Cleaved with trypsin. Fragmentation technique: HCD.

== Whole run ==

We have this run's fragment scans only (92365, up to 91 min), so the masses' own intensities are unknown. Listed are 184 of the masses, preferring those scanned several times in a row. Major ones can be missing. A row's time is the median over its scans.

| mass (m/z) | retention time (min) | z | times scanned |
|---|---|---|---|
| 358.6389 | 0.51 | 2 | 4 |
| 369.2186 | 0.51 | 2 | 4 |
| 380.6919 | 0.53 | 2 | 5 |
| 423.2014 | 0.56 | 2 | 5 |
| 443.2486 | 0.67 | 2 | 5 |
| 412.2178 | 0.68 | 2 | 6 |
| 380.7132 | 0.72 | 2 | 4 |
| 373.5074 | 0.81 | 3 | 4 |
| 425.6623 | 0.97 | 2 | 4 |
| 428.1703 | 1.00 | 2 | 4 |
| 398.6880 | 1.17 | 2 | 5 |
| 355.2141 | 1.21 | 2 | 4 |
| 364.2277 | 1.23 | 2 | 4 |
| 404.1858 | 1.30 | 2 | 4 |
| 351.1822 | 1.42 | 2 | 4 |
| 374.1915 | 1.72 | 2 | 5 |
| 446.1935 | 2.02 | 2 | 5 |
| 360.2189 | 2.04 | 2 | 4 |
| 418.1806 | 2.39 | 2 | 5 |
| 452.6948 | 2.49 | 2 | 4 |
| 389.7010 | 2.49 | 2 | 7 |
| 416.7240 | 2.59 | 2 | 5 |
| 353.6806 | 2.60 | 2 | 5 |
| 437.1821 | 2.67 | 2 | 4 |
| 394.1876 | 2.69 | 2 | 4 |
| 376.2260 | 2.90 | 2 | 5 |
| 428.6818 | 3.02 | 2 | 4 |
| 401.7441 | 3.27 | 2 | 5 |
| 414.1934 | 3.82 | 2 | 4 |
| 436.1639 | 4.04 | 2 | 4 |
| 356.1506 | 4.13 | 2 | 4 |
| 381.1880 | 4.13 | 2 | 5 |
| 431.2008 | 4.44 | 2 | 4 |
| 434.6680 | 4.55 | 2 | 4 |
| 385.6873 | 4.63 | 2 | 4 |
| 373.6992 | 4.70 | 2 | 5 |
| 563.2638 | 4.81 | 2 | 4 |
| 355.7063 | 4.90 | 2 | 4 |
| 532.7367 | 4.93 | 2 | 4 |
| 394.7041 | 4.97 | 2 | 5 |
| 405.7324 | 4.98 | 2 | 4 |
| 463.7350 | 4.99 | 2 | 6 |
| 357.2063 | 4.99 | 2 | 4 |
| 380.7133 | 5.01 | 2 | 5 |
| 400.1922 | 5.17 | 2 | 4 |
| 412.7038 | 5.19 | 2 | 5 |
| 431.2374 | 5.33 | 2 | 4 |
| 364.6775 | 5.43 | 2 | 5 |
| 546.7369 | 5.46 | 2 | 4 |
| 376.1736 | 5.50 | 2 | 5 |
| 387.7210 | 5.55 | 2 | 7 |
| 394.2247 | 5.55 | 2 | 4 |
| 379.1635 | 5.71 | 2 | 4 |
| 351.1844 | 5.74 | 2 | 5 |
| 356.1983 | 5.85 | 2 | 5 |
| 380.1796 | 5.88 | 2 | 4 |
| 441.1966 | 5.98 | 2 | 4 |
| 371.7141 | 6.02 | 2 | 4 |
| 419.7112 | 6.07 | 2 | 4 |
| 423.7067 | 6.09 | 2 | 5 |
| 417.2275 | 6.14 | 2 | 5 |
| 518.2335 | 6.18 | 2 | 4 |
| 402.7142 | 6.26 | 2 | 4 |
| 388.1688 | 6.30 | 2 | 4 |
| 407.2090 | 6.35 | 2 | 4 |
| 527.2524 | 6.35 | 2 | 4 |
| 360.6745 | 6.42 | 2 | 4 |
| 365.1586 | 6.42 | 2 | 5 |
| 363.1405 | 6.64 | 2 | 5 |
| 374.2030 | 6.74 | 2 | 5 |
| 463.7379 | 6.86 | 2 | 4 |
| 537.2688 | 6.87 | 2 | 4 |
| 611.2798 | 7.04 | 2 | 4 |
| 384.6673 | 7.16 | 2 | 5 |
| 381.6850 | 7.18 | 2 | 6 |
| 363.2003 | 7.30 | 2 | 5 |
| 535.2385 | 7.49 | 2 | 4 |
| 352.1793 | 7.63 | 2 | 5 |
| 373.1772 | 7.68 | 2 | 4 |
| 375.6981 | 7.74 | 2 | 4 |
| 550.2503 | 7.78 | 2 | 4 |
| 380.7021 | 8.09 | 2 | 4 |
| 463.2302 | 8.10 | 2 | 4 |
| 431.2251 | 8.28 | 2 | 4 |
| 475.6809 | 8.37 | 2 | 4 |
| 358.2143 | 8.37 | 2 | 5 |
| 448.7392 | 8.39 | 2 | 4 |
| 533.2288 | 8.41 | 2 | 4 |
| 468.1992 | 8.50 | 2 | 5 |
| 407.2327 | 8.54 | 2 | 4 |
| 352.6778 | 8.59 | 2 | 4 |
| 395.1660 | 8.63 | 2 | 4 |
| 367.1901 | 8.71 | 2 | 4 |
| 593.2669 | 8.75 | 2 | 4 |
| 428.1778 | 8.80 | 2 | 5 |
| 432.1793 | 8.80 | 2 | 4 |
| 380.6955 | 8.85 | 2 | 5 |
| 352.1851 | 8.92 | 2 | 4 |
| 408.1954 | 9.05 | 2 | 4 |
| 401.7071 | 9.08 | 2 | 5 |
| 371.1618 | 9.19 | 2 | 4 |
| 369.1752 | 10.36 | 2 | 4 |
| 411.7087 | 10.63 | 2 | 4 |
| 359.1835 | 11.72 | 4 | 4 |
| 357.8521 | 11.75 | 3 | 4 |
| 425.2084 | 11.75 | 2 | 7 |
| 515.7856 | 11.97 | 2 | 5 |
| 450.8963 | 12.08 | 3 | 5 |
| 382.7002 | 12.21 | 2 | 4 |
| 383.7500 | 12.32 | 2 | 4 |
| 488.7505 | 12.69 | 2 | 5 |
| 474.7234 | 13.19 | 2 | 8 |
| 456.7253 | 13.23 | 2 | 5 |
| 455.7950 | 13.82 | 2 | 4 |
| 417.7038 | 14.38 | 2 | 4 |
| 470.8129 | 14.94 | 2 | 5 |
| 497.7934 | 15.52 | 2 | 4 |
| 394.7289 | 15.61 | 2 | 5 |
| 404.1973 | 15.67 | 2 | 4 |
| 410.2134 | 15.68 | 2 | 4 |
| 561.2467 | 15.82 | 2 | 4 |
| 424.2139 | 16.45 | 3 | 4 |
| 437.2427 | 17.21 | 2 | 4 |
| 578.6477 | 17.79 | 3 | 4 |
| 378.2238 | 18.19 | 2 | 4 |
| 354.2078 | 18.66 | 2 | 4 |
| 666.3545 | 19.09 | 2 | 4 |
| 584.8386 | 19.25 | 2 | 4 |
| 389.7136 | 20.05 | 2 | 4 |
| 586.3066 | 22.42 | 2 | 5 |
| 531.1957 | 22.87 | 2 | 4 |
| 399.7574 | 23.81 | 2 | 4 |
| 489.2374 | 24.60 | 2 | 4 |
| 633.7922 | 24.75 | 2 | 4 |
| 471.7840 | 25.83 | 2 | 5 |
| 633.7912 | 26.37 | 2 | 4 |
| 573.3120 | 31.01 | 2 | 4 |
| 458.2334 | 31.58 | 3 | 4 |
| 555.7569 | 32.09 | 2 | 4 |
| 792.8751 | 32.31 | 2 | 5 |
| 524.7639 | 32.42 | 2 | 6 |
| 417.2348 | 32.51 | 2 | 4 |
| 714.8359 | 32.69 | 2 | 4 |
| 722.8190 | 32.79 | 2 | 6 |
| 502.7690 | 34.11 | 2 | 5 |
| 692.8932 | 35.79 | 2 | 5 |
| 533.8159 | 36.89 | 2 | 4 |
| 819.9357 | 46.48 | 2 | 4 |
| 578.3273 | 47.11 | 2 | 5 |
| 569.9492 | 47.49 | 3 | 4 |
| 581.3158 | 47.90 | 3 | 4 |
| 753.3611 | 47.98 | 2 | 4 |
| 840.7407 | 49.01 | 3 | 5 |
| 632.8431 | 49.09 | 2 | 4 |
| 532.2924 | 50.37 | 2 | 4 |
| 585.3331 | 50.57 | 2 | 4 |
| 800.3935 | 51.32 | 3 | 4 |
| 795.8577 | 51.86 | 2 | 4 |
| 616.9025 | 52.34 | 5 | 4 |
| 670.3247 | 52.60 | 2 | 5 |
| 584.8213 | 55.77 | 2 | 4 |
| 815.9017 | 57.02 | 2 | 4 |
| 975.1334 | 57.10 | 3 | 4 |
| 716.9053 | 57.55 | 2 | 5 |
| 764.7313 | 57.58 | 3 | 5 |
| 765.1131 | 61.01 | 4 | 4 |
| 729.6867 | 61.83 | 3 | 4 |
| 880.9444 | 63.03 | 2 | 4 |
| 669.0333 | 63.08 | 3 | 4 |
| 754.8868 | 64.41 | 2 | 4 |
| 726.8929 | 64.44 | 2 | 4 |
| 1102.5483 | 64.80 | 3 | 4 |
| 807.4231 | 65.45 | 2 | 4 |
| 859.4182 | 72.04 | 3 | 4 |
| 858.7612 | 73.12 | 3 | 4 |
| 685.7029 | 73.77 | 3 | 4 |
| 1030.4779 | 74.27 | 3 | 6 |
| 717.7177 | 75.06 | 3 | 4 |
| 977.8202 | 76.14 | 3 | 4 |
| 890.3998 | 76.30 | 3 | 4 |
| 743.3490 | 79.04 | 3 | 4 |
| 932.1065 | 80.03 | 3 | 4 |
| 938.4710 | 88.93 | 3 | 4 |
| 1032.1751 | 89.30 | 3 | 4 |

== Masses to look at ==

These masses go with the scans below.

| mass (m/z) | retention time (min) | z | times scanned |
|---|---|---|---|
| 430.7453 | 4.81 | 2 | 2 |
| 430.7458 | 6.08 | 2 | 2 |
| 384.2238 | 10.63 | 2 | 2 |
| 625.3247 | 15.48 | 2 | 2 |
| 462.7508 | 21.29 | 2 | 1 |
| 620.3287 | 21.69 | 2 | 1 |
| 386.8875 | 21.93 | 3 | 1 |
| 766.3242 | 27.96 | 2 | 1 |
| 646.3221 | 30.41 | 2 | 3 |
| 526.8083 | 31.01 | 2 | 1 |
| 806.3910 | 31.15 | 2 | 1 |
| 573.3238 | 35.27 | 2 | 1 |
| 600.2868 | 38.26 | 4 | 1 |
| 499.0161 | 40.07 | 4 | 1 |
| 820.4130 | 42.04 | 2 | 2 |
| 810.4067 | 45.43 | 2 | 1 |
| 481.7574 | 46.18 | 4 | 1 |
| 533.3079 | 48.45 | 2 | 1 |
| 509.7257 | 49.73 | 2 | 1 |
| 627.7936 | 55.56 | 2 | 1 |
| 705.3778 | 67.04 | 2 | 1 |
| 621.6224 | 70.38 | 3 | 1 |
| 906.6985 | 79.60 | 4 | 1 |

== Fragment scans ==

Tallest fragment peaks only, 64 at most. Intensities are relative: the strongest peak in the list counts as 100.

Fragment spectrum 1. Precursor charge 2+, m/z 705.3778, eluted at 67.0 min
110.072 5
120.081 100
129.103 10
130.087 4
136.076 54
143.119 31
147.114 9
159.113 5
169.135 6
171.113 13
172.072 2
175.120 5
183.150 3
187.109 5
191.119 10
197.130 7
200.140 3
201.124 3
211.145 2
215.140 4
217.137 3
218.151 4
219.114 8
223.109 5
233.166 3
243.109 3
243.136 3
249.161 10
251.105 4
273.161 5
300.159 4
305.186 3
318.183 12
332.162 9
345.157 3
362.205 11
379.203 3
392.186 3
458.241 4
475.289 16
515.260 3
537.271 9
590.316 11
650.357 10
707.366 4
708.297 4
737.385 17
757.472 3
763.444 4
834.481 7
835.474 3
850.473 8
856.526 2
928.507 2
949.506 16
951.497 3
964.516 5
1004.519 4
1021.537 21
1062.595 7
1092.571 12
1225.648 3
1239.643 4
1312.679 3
Proposed peptides:
1) GIFAGNIFDLGSAK (firm)
Assignments: 120.081 immonium F, 143.119 a2, 1021.537 y10, 737.385 y7, 475.289 y5, 171.113 b2, 1092.571 y11, 318.183 b3, 362.205 y4, 590.316 y6, 129.103 y1-H2O, 191.119 FA-CO internal, 147.114 y1, 219.114 FA internal, 850.473 y8, 964.516 y9, 218.151 y2, 130.087 y1-NH3, 1239.643 y12, 1004.519 y10-NH3, 305.186 y3, 200.140 y2-H2O, 201.124 y2-NH3, 243.109 AGN internal, 172.072 GN internal

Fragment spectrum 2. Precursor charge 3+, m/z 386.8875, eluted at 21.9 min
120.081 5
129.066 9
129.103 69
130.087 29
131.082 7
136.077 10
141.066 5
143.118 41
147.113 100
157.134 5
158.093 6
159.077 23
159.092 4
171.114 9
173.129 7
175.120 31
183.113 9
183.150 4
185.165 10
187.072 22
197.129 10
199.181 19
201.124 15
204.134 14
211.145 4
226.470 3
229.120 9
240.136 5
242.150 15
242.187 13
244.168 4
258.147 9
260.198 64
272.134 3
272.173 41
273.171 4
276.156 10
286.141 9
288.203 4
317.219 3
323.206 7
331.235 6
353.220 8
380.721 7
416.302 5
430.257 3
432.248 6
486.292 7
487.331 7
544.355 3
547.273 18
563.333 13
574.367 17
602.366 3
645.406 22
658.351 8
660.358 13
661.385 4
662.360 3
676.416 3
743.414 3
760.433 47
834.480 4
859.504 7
Proposed peptides:
1) IDAVDASAIKR (firm)
Assignments: 760.433 y7, 175.120 y1, 645.406 y6, 574.367 y5, 201.124 a2, 229.120 b2, 286.141 DAV internal, 323.206 y6^2+, 380.721 y7^2+, 859.504 y8, 487.331 y4, 158.093 y1-NH3, 416.302 y3, 244.168 y4^2+, 430.257 y8^2+, 743.414 y7-NH3

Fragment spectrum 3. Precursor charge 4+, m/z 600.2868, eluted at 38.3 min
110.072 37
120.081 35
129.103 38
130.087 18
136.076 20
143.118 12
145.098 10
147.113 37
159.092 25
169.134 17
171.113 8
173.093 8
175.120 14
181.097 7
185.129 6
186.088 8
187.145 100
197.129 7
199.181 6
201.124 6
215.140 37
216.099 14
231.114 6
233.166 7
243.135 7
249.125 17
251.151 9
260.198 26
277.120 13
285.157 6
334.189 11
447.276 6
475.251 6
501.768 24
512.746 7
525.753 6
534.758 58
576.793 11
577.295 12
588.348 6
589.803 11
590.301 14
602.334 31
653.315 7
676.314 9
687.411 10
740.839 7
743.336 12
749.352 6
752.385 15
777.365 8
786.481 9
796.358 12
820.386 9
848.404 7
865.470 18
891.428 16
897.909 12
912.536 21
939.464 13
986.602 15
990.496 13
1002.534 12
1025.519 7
Proposed peptides:
1) TLEFLWQEGHTAHATAEEAEK (good)
Assignments: 187.145 a2, 129.103 y1-H2O, 147.113 y1, 215.140 b2, 110.072 immonium H, 120.081 immonium F, 159.092 immonium W, 130.087 y1-NH3, 796.358 y15-NH3^2+, 897.909 y16^2+, 676.314 y6, 777.365 y7, 740.839 y14^2+, 197.129 b2-H2O, 848.404 y8

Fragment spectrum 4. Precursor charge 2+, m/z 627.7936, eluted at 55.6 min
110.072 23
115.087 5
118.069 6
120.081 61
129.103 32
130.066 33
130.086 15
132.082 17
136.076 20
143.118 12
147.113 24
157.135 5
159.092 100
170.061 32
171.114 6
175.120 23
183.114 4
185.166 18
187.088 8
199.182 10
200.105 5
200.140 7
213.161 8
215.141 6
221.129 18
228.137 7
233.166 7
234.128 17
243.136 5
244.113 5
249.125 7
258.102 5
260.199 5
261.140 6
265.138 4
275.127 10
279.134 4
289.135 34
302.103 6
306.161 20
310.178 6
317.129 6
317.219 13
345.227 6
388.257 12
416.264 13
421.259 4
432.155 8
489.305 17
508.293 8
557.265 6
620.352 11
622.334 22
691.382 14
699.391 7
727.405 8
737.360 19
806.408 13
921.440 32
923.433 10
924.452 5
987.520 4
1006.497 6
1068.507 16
Proposed peptides:
1) WFDDAMTAGLK (firm)
Assignments: 159.092 immonium W, 120.081 immonium F, 921.440 y9, 129.103 y1-H2O, 147.113 y1, 306.161 a2, 489.305 y5, 1068.507 y10, 130.086 y1-NH3, 691.382 y7, 317.219 y3, 806.408 y8, 388.257 y4, 620.352 y6, 260.199 y2

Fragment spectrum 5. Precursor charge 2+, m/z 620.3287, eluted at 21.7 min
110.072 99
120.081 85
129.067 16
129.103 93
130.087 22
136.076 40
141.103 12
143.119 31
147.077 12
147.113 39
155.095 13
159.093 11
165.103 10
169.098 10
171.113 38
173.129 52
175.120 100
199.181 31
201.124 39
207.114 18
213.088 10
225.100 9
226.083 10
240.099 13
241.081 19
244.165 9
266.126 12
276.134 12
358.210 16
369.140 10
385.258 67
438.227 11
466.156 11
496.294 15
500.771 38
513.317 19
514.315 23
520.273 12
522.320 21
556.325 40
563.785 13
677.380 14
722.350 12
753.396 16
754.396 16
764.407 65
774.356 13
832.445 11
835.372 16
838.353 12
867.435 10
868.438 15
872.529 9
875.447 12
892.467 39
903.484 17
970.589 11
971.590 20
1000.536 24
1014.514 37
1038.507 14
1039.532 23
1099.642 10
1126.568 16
Proposed peptides:
1) LSFQSYRPNK (firm)
Assignments: 129.103 y1-H2O, 120.081 immonium F, 764.407 y6, 173.129 a2, 136.076 immonium Y, 892.467 y7, 201.124 b2, 147.113 y1, 1039.532 y8, 514.315 y4, 130.087 y1-NH3, 1126.568 y9, 358.210 y3, 677.380 y5, 563.785 y9^2+, 875.447 y7-NH3, 520.273 y8^2+, 438.227 y7-NH3^2+

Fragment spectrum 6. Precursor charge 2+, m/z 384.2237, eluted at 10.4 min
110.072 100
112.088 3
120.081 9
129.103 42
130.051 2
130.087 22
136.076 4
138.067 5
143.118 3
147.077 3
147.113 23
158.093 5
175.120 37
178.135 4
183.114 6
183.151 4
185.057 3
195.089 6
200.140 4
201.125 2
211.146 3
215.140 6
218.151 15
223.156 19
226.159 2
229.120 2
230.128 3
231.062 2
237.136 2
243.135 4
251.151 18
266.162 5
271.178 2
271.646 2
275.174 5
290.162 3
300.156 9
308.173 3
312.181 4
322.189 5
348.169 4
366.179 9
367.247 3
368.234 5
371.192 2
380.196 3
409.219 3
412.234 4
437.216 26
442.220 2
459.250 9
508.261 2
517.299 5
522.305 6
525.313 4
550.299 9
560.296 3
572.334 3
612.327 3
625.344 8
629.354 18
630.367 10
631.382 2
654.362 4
Proposed peptides:
1) HIDAIAK (good)
Assignments: 110.072 immonium H, 129.103 y1-H2O, 437.216 b4, 147.113 y1, 130.087 y1-NH3, 223.156 a2, 251.151 b2, 218.151 y2, 300.156 IDA internal, 366.179 b3, 550.299 b5, 522.305 a5, 517.299 y5, 348.169 b3-H2O, 200.140 y2-H2O, 409.219 a4, 201.125 y2-NH3, 229.120 ID internal, 371.192 DAIA internal

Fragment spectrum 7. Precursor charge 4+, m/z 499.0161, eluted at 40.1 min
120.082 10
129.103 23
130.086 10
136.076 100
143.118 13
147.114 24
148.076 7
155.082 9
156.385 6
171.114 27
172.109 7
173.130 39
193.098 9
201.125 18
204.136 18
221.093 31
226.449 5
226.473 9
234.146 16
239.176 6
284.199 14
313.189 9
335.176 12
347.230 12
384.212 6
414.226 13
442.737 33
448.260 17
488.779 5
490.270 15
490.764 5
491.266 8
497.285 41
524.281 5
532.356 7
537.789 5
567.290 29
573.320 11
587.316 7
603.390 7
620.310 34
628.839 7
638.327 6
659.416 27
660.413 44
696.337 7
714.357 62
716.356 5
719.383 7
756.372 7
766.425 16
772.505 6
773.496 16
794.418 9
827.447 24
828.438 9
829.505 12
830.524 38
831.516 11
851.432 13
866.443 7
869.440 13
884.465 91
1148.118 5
Proposed peptides:
1) SLEDHKPLPGVTVGDIGMK (good)
Assignments: 173.130 a2, 620.310 y6, 147.114 y1, 129.103 y1-H2O, 201.125 b2, 448.260 y4, 766.425 y15-NH3^2+, 335.176 y3, 130.086 y1-NH3, 628.839 b12-H2O^2+, 719.383 y7, 587.316 b11^2+, 537.789 b10^2+

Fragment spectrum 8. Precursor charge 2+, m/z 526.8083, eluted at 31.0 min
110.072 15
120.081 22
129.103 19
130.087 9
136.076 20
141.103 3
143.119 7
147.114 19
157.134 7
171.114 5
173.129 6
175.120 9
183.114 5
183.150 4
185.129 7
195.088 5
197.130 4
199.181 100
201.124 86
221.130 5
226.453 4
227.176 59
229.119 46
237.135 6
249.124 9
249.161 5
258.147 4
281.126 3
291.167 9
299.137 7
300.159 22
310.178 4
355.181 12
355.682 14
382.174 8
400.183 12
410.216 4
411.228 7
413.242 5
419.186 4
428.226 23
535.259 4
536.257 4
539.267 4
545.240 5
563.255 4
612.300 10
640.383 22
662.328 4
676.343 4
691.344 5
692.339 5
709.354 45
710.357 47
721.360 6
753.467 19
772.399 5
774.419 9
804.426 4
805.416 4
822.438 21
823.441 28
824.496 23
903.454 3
Proposed peptides:
1) DLALIVHGSK (good)
Assignments: 201.124 a2, 229.119 b2, 824.496 y8, 428.226 y4, 300.159 b3, 640.383 y6, 147.114 y1, 129.103 y1-H2O, 753.467 y7, 110.072 immonium H, 130.087 y1-NH3, 291.167 y3, 413.242 b4, 410.216 y4-H2O

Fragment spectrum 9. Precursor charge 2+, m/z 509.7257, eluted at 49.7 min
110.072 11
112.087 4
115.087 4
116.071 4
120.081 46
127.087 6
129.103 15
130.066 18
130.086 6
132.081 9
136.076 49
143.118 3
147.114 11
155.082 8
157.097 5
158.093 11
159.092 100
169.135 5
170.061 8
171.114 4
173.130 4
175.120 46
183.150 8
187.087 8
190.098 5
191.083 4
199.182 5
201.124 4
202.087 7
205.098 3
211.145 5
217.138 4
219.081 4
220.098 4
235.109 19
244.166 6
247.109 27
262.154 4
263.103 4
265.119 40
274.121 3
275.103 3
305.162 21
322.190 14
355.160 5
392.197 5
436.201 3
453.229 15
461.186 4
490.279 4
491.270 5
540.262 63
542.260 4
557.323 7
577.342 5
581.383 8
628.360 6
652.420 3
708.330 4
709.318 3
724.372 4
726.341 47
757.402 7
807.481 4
Proposed peptides:
1) EYWSMFR (good)
Assignments: 159.092 immonium W, 540.262 y4, 136.076 immonium Y, 726.341 y5, 120.081 immonium F, 175.120 y1, 265.119 a2, 305.162 y2-NH3, 453.229 y3, 322.190 y2, 158.093 y1-NH3, 355.160 y5-NH3^2+, 112.087 immonium R-NH3, 461.186 b3-H2O, 708.330 y5-H2O, 219.081 SM internal, 436.201 y3-NH3, 709.318 y5-NH3, 274.121 WS internal, 275.103 b2-H2O

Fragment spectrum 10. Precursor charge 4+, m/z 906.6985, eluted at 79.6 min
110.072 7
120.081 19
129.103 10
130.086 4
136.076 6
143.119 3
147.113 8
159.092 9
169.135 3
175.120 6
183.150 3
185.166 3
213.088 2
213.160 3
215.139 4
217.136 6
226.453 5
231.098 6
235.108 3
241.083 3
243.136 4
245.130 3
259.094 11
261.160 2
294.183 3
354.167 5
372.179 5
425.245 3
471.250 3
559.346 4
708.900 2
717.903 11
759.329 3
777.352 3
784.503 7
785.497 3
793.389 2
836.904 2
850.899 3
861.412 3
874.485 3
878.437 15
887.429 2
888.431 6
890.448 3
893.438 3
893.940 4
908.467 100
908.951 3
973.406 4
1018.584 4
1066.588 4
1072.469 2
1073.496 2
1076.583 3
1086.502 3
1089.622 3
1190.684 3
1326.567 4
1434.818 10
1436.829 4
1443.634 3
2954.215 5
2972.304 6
Proposed peptides:
1) EELVN[Deamidated]GTSHDNFVLELDFEPFTASFPKPTLTK (fair)
2) EELVNGTSHDN[Deamidated]FVLELDFEPFTASFPKPTLTK (speculative)
Assignments, taking the likeliest candidate: 120.081 immonium F, 717.903 y13^2+, 259.094 b2, 129.103 y1-H2O, 1434.818 y13, 147.113 y1, 784.503 y7, 110.072 immonium H, 231.098 a2, 372.179 b3, 354.167 b3-H2O, 1018.584 y9, 559.346 y5, 130.086 y1-NH3, 1326.567 b12-H2O, 1190.684 y11, 1443.634 b13, 241.083 b2-H2O, 471.250 b4, 1089.622 y10, 1086.502 b19-H2O^2+, 708.900 y13-H2O^2+

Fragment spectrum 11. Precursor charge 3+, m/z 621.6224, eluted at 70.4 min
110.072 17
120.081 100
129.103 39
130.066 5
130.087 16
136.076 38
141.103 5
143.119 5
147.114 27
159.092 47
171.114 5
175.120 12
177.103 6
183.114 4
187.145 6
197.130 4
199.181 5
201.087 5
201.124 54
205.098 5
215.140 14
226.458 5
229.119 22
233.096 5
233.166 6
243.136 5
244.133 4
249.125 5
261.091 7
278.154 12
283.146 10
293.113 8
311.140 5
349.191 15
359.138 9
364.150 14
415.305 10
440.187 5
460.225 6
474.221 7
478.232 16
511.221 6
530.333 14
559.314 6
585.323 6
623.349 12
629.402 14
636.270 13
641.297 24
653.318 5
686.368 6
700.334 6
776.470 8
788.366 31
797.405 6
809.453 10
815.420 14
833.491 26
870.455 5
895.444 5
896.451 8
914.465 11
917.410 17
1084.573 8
Proposed peptides:
1) DLIKDTEMEFYEAMK (firm)
Assignments: 120.081 immonium F, 201.124 a2, 129.103 y1-H2O, 136.076 immonium Y, 788.366 y6, 147.114 y1, 641.297 y5, 229.119 b2, 917.410 y7, 478.232 y4, 130.087 y1-NH3, 349.191 y3, 815.420 b7, 364.150 YEA internal, 278.154 y2, 283.146 FY-CO internal, 293.113 YE internal, 474.221 KDTE internal, 261.091 EM internal, 585.323 b5, 686.368 b6, 511.221 FYEA internal, 460.225 y4-H2O, 797.405 b7-H2O, 201.087 EA internal, 233.096 EM-CO internal, 311.140 FY internal

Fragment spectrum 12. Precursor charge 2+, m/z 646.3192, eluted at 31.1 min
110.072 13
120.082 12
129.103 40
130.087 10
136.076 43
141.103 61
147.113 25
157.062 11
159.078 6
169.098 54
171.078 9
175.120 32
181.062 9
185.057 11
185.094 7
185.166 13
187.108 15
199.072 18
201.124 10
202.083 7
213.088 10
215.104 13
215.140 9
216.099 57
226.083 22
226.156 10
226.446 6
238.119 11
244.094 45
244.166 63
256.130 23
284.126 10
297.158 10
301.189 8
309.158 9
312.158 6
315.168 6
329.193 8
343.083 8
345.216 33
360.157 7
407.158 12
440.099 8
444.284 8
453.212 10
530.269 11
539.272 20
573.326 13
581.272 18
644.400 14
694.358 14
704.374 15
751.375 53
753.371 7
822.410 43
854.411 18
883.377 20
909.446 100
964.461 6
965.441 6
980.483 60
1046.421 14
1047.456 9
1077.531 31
Proposed peptides:
1) VDPASAGLQYDR (firm)
Assignments: 909.446 y8, 980.483 y9, 216.099 SAG internal, 751.375 y6, 822.410 y7, 136.076 immonium Y, 175.120 y1, 1077.531 y10, 256.130 PAS internal, 539.272 y10^2+, 581.272 y4, 187.108 a2, 694.358 y5, 215.104 b2, 407.158 QYD internal, 238.119 PAS-H2O internal, 530.269 y10-H2O^2+, 453.212 y3, 284.126 DPA internal, 312.158 b3

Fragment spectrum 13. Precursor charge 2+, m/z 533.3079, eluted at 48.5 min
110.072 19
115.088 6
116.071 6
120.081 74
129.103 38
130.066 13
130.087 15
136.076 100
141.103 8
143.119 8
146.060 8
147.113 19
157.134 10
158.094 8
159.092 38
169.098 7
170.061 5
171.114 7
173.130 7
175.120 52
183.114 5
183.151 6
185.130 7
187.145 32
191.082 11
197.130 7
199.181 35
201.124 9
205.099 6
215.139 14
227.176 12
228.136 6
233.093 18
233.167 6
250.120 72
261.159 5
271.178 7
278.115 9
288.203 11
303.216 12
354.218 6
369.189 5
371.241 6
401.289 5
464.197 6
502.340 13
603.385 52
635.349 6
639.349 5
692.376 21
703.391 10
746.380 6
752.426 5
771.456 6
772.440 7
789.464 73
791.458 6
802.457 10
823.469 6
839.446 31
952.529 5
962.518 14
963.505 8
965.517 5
Proposed peptides:
1) LLFGYTPVR (firm)
Assignments: 136.076 immonium Y, 120.081 immonium F, 175.120 y1, 199.181 a2, 839.446 y7, 692.376 y6, 227.176 b2, 158.094 y1-NH3, 228.136 y4-NH3^2+, 354.218 y3-NH3, 635.349 y5, 371.241 y3, 952.529 y8
Probably mixed in: NYWTTLIR (2+, m/z 533.79): 278.115 b2, 288.203 y2, 401.289 y3, 464.197 b3, 502.340 y4, 603.385 y5, 789.464 y6

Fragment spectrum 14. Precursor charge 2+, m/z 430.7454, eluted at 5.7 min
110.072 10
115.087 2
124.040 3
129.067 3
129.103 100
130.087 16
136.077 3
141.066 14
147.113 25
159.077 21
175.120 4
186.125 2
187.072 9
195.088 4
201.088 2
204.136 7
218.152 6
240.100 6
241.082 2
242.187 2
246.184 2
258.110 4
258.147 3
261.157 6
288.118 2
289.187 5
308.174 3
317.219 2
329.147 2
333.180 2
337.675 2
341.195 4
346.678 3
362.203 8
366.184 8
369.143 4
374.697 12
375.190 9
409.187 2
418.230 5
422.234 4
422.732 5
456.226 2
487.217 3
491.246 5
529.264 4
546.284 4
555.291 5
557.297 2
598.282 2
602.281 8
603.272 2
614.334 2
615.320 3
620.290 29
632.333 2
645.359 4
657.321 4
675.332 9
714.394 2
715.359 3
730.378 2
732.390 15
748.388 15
Proposed peptides:
1) KSAEQAVK (firm)
Assignments: 129.103 y1-H2O, 147.113 y1, 130.087 y1-NH3, 732.390 y7, 422.234 p-NH3^2+, 645.359 y6, 615.320 b6, 715.359 y7-NH3, 557.297 y5-NH3, 246.184 y2, 598.282 b6-NH3, 317.219 y3

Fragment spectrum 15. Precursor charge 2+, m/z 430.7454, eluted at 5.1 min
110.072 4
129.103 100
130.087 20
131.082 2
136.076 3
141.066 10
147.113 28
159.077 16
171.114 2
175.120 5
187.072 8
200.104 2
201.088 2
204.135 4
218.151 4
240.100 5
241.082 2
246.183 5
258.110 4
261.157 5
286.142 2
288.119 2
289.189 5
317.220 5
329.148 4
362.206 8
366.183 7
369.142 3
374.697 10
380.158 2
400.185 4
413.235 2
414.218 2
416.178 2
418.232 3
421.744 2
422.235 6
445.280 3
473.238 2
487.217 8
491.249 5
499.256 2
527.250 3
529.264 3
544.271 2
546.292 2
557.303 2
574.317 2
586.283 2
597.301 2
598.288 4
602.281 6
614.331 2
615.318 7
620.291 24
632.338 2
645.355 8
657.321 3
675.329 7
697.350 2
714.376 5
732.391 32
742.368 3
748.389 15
The same precursor as scan 14. The peaks in common include that scan's b6, y1, y2, y3, y6 and y7.
Proposed peptides:
1) KSAEQAVK (firm)
Assignments: 129.103 y1-H2O, 732.391 y7, 147.113 y1, 130.087 y1-NH3, 645.355 y6, 615.318 b6, 422.235 p-NH3^2+, 246.183 y2, 317.220 y3, 714.376 b7, 329.148 AEQ internal, 400.185 AEQA internal, 598.288 b6-NH3, 527.250 b5-NH3, 445.280 y4, 574.317 y5, 544.271 b5, 416.178 SAEQ internal, 597.301 b6-H2O, 557.303 y5-NH3, 421.744 p-H2O^2+, 697.350 b7-NH3, 288.119 SAE internal

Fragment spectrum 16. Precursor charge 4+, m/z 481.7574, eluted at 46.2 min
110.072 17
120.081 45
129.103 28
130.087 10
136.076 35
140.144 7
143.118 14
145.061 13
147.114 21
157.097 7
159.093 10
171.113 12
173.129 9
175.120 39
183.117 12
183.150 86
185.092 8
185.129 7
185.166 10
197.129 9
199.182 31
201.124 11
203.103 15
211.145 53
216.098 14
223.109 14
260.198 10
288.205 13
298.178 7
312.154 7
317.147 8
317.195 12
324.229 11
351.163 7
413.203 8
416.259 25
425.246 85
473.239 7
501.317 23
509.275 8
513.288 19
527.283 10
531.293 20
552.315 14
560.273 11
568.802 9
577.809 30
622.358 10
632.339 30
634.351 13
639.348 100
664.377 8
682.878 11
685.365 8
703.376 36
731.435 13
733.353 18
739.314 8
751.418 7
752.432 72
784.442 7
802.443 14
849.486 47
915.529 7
Proposed peptides:
1) SPLDFPIEWERPKPGR (firm)
Assignments: 120.081 immonium F, 175.120 y1, 577.809 y9^2+, 513.288 y8^2+, 634.351 y10^2+, 560.273 b5, 682.878 y11^2+, 159.093 immonium W, 568.802 y9-H2O^2+, 185.092 b2, 413.203 b4, 298.178 b3, 157.097 a2

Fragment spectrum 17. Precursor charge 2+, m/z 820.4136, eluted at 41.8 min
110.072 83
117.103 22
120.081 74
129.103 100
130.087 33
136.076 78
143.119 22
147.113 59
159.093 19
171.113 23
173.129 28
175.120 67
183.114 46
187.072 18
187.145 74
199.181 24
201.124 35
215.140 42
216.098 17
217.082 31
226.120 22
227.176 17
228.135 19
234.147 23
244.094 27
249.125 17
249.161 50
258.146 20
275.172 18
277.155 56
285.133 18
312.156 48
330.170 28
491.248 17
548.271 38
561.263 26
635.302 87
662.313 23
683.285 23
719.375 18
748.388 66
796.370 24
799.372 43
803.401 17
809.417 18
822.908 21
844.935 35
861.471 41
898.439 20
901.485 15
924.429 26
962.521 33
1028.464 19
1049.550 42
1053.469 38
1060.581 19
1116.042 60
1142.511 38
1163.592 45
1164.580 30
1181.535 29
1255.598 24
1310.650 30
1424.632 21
Proposed peptides:
1) ISEFNSTLLSGSEQK (firm)
Assignments: 129.103 y1-H2O, 635.302 y6, 120.081 immonium F, 748.388 y7, 147.113 y1, 312.156 b3-H2O, 183.114 b2-H2O, 1163.592 y11, 1049.550 y10, 861.471 y8, 548.271 y5, 201.124 b2, 130.087 y1-NH3, 962.521 y9, 1310.650 y12, 173.129 a2, 330.170 b3, 258.146 y2-NH3, 275.172 y2, 491.248 y4

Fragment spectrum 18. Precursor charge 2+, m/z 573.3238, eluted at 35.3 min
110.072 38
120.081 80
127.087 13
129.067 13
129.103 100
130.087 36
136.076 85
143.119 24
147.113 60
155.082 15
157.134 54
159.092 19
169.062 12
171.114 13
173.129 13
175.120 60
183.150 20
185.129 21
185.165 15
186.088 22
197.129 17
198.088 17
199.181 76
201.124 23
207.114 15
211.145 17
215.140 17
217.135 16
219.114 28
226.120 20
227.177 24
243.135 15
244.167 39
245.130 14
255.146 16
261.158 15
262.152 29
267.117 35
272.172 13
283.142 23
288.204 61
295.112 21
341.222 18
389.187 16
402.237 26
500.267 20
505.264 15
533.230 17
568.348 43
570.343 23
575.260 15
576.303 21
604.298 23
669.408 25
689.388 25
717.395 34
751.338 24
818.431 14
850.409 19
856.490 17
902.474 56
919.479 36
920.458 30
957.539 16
Proposed peptides:
1) LLTELAGETAK (firm)
Assignments: 129.103 y1-H2O, 199.181 a2, 147.113 y1, 130.087 y1-NH3, 919.479 y9, 689.388 y7, 227.177 b2, 201.124 y2-NH3, 576.303 y6, 505.264 y5, 818.431 y8

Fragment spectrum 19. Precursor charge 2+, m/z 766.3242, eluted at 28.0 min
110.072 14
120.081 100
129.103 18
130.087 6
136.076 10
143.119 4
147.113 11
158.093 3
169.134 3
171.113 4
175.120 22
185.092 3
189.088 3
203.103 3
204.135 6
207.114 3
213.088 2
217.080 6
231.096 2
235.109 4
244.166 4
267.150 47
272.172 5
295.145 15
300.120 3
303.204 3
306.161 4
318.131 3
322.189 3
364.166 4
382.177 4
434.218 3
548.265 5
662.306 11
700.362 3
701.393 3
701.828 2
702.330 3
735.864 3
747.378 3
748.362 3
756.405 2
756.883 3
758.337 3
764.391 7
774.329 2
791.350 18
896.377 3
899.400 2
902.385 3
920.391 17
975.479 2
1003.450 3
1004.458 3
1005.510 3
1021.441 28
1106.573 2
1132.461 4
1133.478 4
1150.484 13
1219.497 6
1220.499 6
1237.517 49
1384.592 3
Proposed peptides:
1) FFSETEENNQMR (firm)
Assignments: 120.081 immonium F, 1237.517 y10, 267.150 a2, 1021.441 y8, 175.120 y1, 791.350 y6, 920.391 y7, 295.145 b2, 1150.484 y9, 662.306 y5, 1220.499 y10-NH3, 1219.497 y10-H2O, 548.265 y4, 382.177 b3, 364.166 b3-H2O, 306.161 y2, 235.109 FS internal, 158.093 y1-NH3, 434.218 y3, 207.114 FS-CO internal, 1384.592 y11, 318.131 SET internal, 203.103 ET-CO internal, 902.385 y7-H2O, 300.120 SET-H2O internal, 231.096 ET internal, 774.329 y6-NH3, 213.088 ET-H2O internal

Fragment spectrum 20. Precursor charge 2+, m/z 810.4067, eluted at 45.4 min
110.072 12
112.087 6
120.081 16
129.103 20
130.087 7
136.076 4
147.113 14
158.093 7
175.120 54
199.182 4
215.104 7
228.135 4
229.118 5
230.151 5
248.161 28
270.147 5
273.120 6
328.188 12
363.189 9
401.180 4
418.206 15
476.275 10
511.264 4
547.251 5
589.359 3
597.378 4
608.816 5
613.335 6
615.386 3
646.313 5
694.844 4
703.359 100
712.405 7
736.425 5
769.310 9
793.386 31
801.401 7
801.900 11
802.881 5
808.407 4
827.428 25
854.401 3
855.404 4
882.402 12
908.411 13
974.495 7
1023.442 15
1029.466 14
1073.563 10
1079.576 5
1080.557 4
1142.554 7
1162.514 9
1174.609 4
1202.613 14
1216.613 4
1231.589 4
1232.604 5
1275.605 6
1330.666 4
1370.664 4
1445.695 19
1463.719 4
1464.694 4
Proposed peptides:
1) VDLLRDDFVEQDR (firm)
Assignments: 703.359 y11^2+, 175.120 y1, 793.386 y6, 827.428 b7, 1445.695 b12, 120.081 immonium F, 1023.442 y8, 418.206 y3, 1202.613 b10, 908.411 y7, 328.188 b3, 801.900 p-NH3^2+, 1073.563 b9, 1162.514 y9-NH3, 215.104 b2, 974.495 b8, 158.093 y1-NH3, 801.401 p-H2O^2+, 712.405 b6, 1275.605 y10-NH3, 112.087 immonium R-NH3, 273.120 y2-NH3, 547.251 y4, 229.118 DL internal, 646.313 y5, 694.844 y11-NH3^2+, 597.378 b5, 1174.609 a10, 401.180 y3-NH3, 1330.666 b11

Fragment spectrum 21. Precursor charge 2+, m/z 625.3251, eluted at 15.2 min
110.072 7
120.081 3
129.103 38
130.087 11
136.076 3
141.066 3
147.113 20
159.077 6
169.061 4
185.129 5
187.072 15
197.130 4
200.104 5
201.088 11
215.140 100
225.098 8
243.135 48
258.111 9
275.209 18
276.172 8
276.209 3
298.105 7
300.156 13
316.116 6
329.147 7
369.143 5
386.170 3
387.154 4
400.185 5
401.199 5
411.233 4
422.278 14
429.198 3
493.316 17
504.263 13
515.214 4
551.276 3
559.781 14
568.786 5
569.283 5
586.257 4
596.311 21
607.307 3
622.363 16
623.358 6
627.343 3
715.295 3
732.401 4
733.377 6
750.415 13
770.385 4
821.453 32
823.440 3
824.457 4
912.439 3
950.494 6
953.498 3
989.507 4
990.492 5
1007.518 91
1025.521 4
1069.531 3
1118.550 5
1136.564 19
Proposed peptides:
1) LEGEAQEAFKK (firm)
Assignments: 215.140 a2, 1007.518 y9, 243.135 b2, 129.103 y1-H2O, 821.453 y7, 147.113 y1, 1136.564 y10, 275.209 y2, 493.316 y4, 622.363 y5, 187.072 EG internal, 559.781 y10-H2O^2+, 422.278 y3, 300.156 b3, 504.263 y9^2+, 750.415 y6, 130.087 y1-NH3, 201.088 EA internal, 258.111 QE internal, 276.172 FK internal, 329.147 EAQ internal, 298.105 EGE-H2O internal, 159.077 EG-CO internal, 316.116 EGE internal, 950.494 y8, 569.283 y10^2+ isotope, 1118.550 y10-H2O, 200.104 AQ internal, 568.786 y10^2+, 400.185 AQEA internal, 990.492 y9-NH3, 732.401 y6-H2O, 411.233 y7^2+, 387.154 EGEA internal, 169.061 EG-H2O internal, 989.507 y9-H2O, 429.198 b4, 386.170 GEAQ internal, 120.081 immonium F

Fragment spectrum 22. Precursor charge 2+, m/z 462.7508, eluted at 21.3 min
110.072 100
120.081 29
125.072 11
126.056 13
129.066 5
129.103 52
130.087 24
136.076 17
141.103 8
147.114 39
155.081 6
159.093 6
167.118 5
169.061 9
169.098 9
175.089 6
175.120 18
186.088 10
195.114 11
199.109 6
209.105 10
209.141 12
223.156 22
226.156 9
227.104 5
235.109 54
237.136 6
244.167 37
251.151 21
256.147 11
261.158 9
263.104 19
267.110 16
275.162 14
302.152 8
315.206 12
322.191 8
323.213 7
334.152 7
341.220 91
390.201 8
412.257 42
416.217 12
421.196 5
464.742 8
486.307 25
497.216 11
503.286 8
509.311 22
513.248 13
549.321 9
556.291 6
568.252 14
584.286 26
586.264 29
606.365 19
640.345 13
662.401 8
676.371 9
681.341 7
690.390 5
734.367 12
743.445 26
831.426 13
Proposed peptides:
1) DFIHAPPK (firm)
Assignments: 110.072 immonium H, 341.220 y3, 235.109 a2, 129.103 y1-H2O, 412.257 y4, 147.114 y1, 244.167 y2, 120.081 immonium F, 584.286 b5, 130.087 y1-NH3, 223.156 IH-CO internal, 251.151 IH internal, 263.104 b2, 275.162 y5^2+, 513.248 b4, 195.114 PP internal, 209.105 HA internal, 169.098 AP internal, 226.156 y2-H2O, 549.321 y5, 141.103 AP-CO internal, 662.401 y6, 322.191 IHA internal, 681.341 b6, 556.291 a5, 167.118 PP-CO internal
Probably mixed in: HEFTAPPPPPPAK (3+, m/z 462.58): 267.110 b2, 315.206 y3, 509.311 y5, 586.264 b5, 606.365 y6

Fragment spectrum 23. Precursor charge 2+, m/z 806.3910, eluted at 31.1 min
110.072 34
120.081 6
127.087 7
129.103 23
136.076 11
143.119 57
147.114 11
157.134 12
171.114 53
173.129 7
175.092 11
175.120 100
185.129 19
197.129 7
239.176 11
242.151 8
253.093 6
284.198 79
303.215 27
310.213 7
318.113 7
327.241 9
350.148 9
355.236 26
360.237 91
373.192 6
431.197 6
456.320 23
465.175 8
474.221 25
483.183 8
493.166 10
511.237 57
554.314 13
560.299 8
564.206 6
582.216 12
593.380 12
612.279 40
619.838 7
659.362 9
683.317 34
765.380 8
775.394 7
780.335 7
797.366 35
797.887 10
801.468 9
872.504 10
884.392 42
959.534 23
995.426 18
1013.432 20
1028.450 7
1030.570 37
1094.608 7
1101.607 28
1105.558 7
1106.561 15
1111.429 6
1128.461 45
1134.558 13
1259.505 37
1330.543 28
Proposed peptides:
1) EEDHAASALQNLTGR (firm)
Assignments: 175.120 y1, 1030.570 y10, 110.072 immonium H, 1101.607 y11, 959.534 y9, 582.216 b5, 872.504 y8, 797.887 p-NH3^2+, 493.166 b4-H2O, 801.468 y7, 619.838 y12^2+, 564.206 b5-H2O

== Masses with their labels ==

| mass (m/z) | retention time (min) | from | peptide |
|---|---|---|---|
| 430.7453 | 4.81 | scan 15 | KSAEQAVK |
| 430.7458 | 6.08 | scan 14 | KSAEQAVK |
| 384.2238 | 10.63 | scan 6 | HIDAIAK |
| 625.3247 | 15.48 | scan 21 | LEGEAQEAFKK |
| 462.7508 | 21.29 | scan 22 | DFIHAPPK |
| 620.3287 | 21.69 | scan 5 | LSFQSYRPNK |
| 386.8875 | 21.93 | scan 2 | IDAVDASAIKR |
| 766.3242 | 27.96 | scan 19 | FFSETEENNQMR |
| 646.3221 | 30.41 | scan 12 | VDPASAGLQYDR |
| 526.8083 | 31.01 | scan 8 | DLALIVHGSK |
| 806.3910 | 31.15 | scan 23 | EEDHAASALQNLTGR |
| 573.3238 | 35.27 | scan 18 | LLTELAGETAK |
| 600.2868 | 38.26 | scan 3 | TLEFLWQEGHTAHATAEEAEK |
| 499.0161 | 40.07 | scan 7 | SLEDHKPLPGVTVGDIGMK |
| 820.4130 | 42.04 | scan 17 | ISEFNSTLLSGSEQK |
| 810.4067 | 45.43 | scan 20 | VDLLRDDFVEQDR |
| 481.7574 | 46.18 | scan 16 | SPLDFPIEWERPKPGR |
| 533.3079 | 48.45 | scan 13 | LLFGYTPVR |
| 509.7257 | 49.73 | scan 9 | EYWSMFR |
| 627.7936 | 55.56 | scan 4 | WFDDAMTAGLK |
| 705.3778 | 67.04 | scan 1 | GIFAGNIFDLGSAK |
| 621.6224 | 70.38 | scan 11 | DLIKDTEMEFYEAMK |
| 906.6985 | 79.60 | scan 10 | EELVN[Deamidated]GTSHDNFVLELDFEPFTASFPKPTLTK (uncertain) |